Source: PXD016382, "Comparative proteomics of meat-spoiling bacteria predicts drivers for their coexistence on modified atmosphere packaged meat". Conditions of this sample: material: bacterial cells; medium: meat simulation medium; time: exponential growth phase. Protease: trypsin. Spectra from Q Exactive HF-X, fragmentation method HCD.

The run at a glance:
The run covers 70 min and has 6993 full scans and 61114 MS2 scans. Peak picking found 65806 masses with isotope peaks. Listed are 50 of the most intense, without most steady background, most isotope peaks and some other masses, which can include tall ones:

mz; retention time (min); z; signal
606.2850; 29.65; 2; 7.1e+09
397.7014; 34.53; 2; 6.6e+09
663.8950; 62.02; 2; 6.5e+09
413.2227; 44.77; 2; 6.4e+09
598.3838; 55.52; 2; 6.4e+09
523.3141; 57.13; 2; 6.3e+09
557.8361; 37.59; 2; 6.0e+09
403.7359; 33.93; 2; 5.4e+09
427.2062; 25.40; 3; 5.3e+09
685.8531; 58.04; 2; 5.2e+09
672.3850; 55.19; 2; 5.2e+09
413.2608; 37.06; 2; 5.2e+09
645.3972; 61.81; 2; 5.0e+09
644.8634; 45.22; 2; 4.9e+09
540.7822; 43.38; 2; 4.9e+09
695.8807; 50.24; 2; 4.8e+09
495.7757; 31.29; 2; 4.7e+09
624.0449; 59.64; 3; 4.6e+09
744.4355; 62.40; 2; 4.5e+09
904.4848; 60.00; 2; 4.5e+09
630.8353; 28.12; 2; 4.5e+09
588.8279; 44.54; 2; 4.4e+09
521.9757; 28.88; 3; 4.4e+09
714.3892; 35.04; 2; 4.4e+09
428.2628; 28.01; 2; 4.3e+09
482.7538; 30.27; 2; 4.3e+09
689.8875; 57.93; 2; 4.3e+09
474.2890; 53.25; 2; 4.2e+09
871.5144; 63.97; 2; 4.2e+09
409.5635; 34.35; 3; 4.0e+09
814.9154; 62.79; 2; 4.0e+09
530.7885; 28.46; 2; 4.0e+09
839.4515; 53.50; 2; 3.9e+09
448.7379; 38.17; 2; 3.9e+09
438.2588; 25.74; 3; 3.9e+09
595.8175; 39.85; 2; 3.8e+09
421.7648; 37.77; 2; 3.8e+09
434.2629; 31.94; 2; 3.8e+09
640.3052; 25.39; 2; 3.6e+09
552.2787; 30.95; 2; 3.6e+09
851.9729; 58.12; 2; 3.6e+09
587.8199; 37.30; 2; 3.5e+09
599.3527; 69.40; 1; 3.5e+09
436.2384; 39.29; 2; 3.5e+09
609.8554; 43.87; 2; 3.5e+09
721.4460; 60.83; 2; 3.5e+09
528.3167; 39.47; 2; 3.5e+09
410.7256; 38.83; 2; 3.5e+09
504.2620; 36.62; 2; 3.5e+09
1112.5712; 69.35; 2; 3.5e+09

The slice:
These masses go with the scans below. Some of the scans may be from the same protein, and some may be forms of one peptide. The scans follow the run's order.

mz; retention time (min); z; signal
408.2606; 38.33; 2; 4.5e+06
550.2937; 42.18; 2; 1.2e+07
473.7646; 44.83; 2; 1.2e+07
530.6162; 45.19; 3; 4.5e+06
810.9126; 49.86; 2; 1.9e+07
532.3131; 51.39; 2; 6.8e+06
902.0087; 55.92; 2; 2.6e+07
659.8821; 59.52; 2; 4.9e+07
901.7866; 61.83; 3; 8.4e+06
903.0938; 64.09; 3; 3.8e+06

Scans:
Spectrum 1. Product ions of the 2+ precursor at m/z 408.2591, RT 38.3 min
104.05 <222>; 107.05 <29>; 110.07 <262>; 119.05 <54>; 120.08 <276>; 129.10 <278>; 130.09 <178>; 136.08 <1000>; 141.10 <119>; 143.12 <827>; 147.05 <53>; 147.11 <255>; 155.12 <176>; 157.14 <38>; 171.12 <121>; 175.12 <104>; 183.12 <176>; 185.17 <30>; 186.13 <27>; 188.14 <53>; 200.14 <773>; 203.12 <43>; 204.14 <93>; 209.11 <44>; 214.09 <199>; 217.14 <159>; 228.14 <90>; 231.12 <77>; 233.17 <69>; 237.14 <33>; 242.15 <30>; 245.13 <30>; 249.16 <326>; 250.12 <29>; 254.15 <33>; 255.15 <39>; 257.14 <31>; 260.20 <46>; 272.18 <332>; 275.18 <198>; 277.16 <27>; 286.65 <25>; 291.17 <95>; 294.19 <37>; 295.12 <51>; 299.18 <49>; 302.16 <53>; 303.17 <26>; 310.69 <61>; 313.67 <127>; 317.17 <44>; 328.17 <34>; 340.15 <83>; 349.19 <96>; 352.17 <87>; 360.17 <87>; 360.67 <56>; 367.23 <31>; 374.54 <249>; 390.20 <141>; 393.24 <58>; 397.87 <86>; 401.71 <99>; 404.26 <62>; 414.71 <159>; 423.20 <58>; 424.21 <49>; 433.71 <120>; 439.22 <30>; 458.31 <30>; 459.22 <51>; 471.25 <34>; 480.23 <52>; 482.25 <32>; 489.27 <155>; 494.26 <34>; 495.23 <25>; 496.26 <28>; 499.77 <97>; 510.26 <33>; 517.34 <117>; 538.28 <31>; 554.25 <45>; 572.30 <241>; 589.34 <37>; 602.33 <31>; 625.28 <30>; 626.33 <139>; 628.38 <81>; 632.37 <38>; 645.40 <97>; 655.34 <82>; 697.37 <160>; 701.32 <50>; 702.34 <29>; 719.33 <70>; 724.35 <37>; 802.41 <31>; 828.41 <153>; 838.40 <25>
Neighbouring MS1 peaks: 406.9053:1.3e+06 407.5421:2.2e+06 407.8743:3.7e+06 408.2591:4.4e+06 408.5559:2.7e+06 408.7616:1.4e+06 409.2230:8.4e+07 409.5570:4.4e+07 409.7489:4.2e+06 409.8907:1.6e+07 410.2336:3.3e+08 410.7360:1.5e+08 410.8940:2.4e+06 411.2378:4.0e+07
Fragment matches: -
Rank 1: none found

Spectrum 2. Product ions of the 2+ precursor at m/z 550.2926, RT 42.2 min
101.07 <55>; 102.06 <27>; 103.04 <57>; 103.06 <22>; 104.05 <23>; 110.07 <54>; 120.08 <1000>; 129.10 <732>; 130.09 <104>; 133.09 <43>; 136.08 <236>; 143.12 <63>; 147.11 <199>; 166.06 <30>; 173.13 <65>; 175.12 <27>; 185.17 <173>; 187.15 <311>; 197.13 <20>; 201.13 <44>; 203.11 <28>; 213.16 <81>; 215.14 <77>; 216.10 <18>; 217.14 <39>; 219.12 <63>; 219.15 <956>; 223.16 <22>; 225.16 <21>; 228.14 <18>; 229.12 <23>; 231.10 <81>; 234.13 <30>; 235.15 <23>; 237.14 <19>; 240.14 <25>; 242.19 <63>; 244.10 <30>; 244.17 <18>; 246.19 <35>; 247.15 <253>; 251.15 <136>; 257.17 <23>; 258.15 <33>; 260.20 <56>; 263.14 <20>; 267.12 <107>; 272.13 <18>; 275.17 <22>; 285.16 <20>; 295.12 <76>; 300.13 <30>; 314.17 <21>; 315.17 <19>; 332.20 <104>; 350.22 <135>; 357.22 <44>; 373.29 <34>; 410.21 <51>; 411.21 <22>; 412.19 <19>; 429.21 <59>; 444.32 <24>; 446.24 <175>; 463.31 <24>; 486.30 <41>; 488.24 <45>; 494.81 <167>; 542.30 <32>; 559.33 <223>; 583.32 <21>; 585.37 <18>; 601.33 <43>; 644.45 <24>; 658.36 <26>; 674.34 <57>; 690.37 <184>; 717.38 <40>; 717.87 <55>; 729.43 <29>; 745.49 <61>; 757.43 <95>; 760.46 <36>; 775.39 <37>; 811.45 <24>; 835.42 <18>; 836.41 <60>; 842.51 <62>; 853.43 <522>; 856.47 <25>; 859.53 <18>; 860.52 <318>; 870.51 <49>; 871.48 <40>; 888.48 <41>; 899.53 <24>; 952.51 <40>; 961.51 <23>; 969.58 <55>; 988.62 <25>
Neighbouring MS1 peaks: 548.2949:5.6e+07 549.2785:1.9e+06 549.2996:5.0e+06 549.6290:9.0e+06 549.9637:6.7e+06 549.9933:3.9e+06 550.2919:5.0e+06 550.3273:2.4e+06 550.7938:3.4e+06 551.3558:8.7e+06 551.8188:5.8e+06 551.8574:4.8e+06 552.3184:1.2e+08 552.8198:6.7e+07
Fragment matches: 147.11 y1; 275.17 y2; 332.20 y3; 446.24 y4; 559.33 y5; 690.37 y6; 853.43 y7; 952.51 y8; 247.15 b2; 410.21 b3; 129.10 y1-H2O; 130.09 y1-NH3; 257.17 y2-H2O; 258.15 y2-NH3; 315.17 y3-NH3; 429.21 y4-NH3; 542.30 y5-NH3; 836.41 y7-NH3; 219.15 a2; 228.14 IN internal; 235.15 VY-CO internal; 263.14 VY internal; 267.12 YM-CO internal; 285.16 ING internal; 295.12 YM internal; 101.07 Imm-Q; 104.05 Imm-M; 120.08 Imm-F; 136.08 Imm-Y
Rank 1: FVYMINGQK
Posterior probability: 99%
From: DNA-binding response regulator (CKN69_12950, A0A2R8A2E9)

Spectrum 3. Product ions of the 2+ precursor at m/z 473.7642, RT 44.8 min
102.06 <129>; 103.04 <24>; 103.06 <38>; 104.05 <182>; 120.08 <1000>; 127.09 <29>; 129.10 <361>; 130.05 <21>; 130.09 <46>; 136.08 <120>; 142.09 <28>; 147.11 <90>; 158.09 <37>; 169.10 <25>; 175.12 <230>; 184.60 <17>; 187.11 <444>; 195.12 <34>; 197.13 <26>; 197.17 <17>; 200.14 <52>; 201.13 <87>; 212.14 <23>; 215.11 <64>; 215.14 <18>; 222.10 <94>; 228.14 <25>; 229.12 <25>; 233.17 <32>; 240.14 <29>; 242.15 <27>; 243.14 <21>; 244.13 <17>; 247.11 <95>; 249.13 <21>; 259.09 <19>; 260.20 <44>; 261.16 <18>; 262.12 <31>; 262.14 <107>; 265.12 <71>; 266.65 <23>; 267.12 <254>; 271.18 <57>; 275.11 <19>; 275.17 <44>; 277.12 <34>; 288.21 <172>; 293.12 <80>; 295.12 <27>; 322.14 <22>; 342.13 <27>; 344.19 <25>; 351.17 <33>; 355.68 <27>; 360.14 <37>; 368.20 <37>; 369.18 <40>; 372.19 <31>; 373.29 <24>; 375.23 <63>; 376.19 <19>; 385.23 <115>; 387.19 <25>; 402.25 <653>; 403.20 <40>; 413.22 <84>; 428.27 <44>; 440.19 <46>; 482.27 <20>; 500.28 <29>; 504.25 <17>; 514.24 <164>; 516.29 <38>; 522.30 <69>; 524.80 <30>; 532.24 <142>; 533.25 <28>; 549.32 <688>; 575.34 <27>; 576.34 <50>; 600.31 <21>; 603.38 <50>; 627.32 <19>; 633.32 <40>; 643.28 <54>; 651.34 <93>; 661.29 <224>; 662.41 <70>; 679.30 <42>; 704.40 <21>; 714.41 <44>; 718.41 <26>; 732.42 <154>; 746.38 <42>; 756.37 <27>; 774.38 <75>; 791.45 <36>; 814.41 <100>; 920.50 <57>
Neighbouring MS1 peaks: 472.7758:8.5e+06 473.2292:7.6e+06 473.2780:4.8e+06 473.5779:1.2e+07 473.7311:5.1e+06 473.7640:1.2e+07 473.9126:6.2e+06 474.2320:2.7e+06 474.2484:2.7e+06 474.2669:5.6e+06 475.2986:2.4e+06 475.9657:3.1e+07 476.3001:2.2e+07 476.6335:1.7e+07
Fragment matches: 147.11 y1; 260.20 y2; 373.29 y3; 603.38 y5; 732.42 y6; 215.11 b2; 129.10 y1-H2O; 130.09 y1-NH3; 714.41 y6-H2O; 187.11 a2; 102.06 Imm-E
Rank 1: DVETELLK
Posterior probability: 75%
From: DNA-binding response regulator (CKN69_12950, A0A2R8A2E9), if the peptide is right
Further peaks fit a co-eluting peptide: MYEFLDK (2+), giving 262.14 y2; 295.12 b2; 375.23 y3; 522.30 y4; 651.34 y5; 814.41 y6

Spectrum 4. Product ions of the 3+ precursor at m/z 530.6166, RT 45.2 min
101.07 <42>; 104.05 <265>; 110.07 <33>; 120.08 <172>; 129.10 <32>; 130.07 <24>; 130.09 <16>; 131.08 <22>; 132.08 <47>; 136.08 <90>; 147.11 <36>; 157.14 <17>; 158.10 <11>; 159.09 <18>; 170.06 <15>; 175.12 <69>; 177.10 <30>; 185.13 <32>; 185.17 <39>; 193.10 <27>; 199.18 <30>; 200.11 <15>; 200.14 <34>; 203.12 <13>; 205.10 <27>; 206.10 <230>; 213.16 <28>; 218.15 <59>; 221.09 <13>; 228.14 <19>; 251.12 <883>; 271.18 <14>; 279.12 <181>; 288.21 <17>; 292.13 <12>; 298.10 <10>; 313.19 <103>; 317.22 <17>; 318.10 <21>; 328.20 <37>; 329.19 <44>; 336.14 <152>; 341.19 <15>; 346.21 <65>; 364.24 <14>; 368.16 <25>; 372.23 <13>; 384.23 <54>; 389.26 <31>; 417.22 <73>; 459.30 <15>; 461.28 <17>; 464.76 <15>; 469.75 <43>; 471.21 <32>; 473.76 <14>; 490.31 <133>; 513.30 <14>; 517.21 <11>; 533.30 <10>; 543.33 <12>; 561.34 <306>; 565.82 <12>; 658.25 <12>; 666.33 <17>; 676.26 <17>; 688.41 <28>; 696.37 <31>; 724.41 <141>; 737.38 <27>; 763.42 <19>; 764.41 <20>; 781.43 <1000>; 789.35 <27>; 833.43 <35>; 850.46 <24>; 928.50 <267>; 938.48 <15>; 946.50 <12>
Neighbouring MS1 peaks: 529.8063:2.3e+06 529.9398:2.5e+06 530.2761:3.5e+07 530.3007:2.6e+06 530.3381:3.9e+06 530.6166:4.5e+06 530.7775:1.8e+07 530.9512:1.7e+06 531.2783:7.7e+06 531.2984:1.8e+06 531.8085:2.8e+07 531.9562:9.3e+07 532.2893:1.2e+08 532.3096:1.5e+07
Fragment matches: 147.11 y1; 461.28 y4; 688.41 y6; 298.10 b2; 676.26 b5; 789.35 b6; 129.10 y1-H2O; 130.09 y1-NH3; 658.25 b5-H2O; 101.07 Imm-Q; 110.07 Imm-H; 136.08 Imm-Y
Rank 1: C[Carbamidomethyl]HQSYLINLTNVK
Posterior probability: 90%
From: DNA-binding response regulator (CKN69_12950, A0A2R8A2E9)

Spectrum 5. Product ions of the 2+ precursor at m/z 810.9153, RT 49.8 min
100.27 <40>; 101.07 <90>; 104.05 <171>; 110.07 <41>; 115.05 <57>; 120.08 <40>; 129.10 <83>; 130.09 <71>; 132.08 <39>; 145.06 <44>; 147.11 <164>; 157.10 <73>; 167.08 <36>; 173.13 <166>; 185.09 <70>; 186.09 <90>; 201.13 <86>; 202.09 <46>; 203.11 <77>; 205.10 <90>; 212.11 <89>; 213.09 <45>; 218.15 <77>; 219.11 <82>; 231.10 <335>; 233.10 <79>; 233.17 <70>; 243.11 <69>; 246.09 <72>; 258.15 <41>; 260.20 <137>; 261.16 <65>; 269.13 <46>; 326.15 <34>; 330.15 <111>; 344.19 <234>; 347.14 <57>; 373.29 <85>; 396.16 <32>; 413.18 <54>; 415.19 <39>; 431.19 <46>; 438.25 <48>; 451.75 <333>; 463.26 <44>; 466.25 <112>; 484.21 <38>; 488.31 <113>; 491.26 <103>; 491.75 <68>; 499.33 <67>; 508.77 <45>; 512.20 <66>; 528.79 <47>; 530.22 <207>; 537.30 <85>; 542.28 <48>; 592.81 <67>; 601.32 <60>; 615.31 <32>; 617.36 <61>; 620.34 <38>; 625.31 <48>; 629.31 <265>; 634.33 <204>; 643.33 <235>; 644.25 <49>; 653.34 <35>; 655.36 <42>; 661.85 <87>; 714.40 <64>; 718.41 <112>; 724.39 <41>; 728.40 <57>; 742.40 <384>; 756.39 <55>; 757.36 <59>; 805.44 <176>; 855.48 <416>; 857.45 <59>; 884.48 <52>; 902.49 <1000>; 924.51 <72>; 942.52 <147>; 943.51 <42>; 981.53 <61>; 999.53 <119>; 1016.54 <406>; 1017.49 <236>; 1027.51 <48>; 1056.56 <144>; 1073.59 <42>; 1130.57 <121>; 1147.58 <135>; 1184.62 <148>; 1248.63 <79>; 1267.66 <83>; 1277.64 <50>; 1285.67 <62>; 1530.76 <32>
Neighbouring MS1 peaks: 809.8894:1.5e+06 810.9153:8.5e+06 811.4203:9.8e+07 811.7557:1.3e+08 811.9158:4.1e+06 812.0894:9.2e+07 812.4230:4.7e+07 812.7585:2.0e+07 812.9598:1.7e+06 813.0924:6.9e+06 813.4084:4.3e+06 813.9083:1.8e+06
Fragment matches: 147.11 y1; 218.15 y2; 499.33 y5; 857.45 y8; 1130.57 y10; 1277.64 y11; 231.10 b2; 344.19 b3; 491.26 b4; 129.10 y1-H2O; 130.09 y1-NH3; 201.13 y2-NH3; 213.09 b2-H2O; 203.11 a2; 463.26 a4; 120.08 Imm-F
Rank 1: TELFIC[Carbamidomethyl]EDNPAIAK
Posterior probability: 90%
From: DNA-binding response regulator (CKN69_12950, A0A2R8A2E9)
Further peaks fit a co-eluting peptide: SLGAHYIISGGQTMNPSTEDILK (3+), giving 258.15 b3; 260.20 y2; 373.29 y3; 488.31 y4; 617.36 y5; 629.31 b6; 718.41 y6; 742.40 b7; 805.44 y7; 855.48 b8; 902.49 y8; 942.52 b9; 1016.54 y9; 1056.56 b11; 1147.58 y10; 1184.62 b12; 1248.63 y11; 1285.67 b13; 1530.76 b15

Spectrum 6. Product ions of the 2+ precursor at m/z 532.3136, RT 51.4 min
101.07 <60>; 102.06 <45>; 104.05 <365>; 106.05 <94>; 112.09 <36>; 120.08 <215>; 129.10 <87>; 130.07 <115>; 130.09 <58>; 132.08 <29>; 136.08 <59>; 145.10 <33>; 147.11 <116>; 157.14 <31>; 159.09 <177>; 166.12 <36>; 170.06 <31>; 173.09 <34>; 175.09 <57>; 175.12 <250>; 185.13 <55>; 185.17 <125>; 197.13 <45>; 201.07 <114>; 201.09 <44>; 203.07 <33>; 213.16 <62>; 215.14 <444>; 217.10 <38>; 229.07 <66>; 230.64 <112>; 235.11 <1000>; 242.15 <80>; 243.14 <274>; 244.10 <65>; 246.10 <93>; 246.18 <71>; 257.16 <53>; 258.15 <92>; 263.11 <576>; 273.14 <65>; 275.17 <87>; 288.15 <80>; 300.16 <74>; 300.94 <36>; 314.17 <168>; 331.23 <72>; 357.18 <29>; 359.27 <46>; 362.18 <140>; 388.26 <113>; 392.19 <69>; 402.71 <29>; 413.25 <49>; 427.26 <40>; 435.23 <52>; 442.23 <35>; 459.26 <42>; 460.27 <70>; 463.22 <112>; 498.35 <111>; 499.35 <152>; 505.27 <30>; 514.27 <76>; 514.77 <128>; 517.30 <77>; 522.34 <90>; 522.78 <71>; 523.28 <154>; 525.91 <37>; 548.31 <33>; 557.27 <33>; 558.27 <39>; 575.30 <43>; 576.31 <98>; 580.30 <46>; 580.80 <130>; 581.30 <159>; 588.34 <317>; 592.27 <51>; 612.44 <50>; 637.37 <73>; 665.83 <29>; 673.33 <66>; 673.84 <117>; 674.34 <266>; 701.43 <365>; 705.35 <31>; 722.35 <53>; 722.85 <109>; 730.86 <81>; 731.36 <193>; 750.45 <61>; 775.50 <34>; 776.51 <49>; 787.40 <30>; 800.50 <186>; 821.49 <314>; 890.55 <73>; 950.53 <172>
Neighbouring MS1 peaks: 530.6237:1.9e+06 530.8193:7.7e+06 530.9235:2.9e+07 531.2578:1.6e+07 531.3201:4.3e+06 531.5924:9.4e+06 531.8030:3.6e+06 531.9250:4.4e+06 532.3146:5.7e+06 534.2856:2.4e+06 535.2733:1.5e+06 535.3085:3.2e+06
Fragment matches: 147.11 y1; 246.18 y2; 359.27 y3; 522.34 y4; 637.37 y5; 750.45 y6; 821.49 y7; 950.53 y8; 243.14 b2; 314.17 b3; 427.26 b4; 705.35 b6; 129.10 y1-H2O; 130.09 y1-NH3; 215.14 a2; 102.06 Imm-E; 136.08 Imm-Y
Rank 1: IEALDYIVK
Posterior probability: 99%
From: DNA-binding response regulator (CKN69_12950, A0A2R8A2E9)

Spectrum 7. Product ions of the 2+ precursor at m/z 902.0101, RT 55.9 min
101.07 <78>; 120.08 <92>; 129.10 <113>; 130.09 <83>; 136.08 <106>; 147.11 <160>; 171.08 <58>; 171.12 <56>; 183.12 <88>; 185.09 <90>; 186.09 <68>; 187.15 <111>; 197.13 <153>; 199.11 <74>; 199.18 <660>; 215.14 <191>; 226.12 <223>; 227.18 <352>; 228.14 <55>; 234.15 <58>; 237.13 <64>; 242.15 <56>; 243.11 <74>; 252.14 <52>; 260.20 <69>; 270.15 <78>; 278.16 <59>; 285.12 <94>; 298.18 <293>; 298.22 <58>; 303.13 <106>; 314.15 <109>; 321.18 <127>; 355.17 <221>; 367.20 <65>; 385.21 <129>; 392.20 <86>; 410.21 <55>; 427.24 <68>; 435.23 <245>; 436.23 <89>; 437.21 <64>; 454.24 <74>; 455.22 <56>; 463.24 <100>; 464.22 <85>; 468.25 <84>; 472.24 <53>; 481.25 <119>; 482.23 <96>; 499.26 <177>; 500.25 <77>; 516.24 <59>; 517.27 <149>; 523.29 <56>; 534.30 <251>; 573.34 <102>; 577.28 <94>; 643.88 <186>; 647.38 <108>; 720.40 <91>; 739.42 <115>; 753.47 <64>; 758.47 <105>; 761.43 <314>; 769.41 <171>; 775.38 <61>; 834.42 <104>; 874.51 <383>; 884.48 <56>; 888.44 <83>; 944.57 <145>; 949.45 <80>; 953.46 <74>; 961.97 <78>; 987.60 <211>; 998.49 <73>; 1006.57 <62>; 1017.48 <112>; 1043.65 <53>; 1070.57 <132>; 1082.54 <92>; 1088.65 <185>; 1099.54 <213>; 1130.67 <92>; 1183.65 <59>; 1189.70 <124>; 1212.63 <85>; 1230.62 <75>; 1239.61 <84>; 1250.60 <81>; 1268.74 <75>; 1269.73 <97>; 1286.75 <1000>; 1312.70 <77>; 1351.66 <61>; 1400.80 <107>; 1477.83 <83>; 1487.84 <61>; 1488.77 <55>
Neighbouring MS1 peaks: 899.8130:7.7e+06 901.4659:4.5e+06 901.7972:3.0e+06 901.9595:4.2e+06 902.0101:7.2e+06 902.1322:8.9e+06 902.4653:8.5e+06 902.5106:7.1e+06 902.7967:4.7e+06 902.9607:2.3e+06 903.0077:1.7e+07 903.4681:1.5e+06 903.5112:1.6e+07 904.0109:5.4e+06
Fragment matches: 147.11 y1; 234.15 y2; 321.18 y3; 435.23 y4; 534.30 y5; 647.38 y6; 761.43 y7; 874.51 y8; 987.60 y9; 1088.65 y10; 1189.70 y11; 1286.75 y12; 643.88 y12++; 1400.80 y13; 1487.84 y14; 215.14 b2; 517.27 b5; 1269.73 b12; 129.10 y1-H2O; 130.09 y1-NH3; 1268.74 y12-H2O; 197.13 b2-H2O; 298.18 b3-H2O; 385.21 b4-H2O; 499.26 b5-H2O; 500.25 b5-NH3; 187.15 a2; 285.12 TSN-H2O internal; 303.13 TSN internal
Rank 1: LTTSNPTTLLNIVNSSK
Posterior probability: 99%
From: DNA-binding response regulator (CKN69_12950, A0A2R8A2E9)
Further peaks fit a co-eluting peptide: LIANQLQFGVMHTGMIDSGINANMK (3+), giving 227.18 b2; 278.16 y2; 298.22 b3; 392.20 y3; 463.24 y4; 577.28 y5; 949.45 y9; 1250.60 y12; 1351.66 y13

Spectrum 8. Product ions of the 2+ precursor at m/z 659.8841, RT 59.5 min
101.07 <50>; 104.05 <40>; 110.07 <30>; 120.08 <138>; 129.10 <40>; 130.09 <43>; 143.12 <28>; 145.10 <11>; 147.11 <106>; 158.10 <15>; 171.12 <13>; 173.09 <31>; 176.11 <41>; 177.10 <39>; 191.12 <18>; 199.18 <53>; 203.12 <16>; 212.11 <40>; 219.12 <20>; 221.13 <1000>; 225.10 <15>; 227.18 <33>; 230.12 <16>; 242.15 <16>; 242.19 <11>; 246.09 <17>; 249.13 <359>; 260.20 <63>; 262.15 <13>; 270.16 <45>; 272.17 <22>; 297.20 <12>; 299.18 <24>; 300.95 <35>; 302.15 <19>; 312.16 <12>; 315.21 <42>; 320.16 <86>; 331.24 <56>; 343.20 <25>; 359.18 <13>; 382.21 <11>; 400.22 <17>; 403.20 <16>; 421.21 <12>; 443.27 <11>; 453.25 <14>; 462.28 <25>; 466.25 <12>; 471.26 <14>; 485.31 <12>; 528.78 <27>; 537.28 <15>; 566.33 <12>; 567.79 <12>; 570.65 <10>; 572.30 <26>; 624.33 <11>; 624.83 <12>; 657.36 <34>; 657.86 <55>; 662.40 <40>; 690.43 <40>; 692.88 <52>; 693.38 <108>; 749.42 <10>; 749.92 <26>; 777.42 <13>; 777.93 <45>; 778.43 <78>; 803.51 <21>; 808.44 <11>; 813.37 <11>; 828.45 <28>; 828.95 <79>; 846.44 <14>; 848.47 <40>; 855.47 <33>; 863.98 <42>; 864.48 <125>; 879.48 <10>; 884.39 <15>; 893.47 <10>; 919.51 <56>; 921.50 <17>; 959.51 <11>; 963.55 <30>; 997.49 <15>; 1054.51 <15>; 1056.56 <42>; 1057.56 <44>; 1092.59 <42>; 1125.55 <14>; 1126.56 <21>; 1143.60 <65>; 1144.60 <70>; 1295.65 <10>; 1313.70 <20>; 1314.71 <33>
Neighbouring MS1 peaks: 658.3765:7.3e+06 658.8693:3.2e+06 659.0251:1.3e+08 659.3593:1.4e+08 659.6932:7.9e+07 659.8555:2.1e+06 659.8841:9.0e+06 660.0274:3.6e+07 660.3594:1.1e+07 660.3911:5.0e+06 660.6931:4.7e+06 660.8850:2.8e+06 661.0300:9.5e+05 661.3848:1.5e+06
Fragment matches: 262.15 y2; 690.43 y6; 803.51 y7; 963.55 y8; 1092.59 y9; 227.18 b2; 199.18 a2
Rank 1: LLEC[Carbamidomethyl]LTTIISR
Posterior probability: 45%
Other contenders: LLEC[Carbamidomethyl]LTTILSR (prob. 45%)
From: DNA-binding response regulator (CKN69_12950, A0A2R8A2E9)
Further peaks fit a co-eluting peptide: TFATGIAGISHAADSLMAIK (3+), giving 147.11 y1; 249.13 b2; 260.20 y2; 320.16 b3; 331.24 y3; 421.21 b4; 462.28 y4; 662.40 y6; 848.47 y8; 919.51 b10; 1056.56 b11; 1143.60 y11

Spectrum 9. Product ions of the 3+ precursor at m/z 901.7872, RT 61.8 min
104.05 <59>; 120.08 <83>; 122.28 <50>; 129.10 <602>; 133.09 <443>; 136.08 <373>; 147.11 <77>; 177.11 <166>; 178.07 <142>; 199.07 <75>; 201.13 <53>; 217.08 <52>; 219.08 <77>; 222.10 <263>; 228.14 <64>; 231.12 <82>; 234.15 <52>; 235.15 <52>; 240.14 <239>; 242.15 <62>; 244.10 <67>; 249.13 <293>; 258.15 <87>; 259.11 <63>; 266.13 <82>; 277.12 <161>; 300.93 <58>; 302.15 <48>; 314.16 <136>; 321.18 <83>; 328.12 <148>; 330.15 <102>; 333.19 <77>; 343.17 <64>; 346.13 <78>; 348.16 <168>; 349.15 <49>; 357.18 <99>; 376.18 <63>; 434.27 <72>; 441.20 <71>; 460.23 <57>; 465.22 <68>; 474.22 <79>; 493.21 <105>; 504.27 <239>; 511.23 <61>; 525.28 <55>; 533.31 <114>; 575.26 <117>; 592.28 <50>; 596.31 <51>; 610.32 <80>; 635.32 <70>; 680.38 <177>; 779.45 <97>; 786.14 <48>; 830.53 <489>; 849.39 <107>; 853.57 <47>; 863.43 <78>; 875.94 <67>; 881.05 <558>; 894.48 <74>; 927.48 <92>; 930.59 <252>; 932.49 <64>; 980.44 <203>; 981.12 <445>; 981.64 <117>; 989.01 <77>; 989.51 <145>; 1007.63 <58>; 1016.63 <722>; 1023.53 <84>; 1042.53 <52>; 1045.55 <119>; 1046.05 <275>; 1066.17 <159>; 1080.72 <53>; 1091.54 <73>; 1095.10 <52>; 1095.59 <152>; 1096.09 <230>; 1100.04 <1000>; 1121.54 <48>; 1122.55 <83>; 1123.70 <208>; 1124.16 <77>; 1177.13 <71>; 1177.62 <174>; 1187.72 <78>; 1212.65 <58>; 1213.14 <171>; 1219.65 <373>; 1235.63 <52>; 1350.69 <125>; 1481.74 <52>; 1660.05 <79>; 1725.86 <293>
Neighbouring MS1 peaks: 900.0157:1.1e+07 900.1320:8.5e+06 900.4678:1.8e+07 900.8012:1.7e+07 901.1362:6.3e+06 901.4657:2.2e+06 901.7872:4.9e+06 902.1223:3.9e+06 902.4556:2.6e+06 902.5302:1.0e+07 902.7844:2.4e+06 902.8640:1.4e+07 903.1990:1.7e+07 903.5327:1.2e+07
Fragment matches: -
Rank 1: unknown

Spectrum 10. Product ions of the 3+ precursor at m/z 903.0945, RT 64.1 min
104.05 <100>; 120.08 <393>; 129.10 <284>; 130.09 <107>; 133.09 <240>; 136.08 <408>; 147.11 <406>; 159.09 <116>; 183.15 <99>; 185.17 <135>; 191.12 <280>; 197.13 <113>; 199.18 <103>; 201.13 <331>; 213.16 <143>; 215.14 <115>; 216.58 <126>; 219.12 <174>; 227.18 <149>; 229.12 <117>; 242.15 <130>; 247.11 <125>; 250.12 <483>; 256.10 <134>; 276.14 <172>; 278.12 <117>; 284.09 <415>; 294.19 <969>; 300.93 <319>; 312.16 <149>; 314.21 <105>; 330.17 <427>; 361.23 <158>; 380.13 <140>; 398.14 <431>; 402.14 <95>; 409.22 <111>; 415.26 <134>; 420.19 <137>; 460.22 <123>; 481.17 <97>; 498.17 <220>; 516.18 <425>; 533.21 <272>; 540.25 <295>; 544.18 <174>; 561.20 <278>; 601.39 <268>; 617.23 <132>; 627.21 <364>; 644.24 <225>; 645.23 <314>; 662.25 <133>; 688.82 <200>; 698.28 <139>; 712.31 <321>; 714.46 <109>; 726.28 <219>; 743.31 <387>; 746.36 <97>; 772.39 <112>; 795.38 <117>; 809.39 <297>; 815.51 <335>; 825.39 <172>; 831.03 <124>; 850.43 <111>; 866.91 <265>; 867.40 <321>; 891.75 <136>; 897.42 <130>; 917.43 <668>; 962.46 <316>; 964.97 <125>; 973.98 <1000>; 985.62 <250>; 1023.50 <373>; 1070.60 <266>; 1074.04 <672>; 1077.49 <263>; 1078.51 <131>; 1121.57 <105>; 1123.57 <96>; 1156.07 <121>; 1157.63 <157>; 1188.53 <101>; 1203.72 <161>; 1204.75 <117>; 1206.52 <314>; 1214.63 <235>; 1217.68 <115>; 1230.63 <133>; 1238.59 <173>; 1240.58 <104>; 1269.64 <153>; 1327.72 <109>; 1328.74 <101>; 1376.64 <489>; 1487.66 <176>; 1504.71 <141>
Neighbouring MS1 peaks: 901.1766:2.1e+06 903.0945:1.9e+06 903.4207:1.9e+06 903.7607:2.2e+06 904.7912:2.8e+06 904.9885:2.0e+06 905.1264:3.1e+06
Fragment matches: -
Rank 1: unassigned

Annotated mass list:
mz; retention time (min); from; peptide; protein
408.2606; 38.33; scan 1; unassigned; -
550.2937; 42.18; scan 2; FVYMINGQK; DNA-binding response regulator (A0A2R8A2E9)
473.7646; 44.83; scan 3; DVETELLK (uncertain); DNA-binding response regulator (A0A2R8A2E9), if the peptide is right
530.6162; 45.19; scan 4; C[Carbamidomethyl]HQSYLINLTNVK; DNA-binding response regulator (A0A2R8A2E9)
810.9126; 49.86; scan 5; TELFIC[Carbamidomethyl]EDNPAIAK; DNA-binding response regulator (A0A2R8A2E9)
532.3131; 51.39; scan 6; IEALDYIVK; DNA-binding response regulator (A0A2R8A2E9)
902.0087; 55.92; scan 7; LTTSNPTTLLNIVNSSK; DNA-binding response regulator (A0A2R8A2E9)
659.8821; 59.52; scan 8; LLEC[Carbamidomethyl]LTTIISR (I or L uncertain); DNA-binding response regulator (A0A2R8A2E9)
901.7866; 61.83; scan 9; unassigned; -
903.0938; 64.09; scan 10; unassigned; -

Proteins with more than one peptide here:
- Scans 2, 4, 5, 6, 7 and 8: 6 peptides of DNA-binding response regulator (CKN69_12950, A0A2R8A2E9). These scans cover residues 2-15, 36-52, 104-112, 122-132, 200-212 and 220-228 of its 246 residues. Scan 3 may belong here too.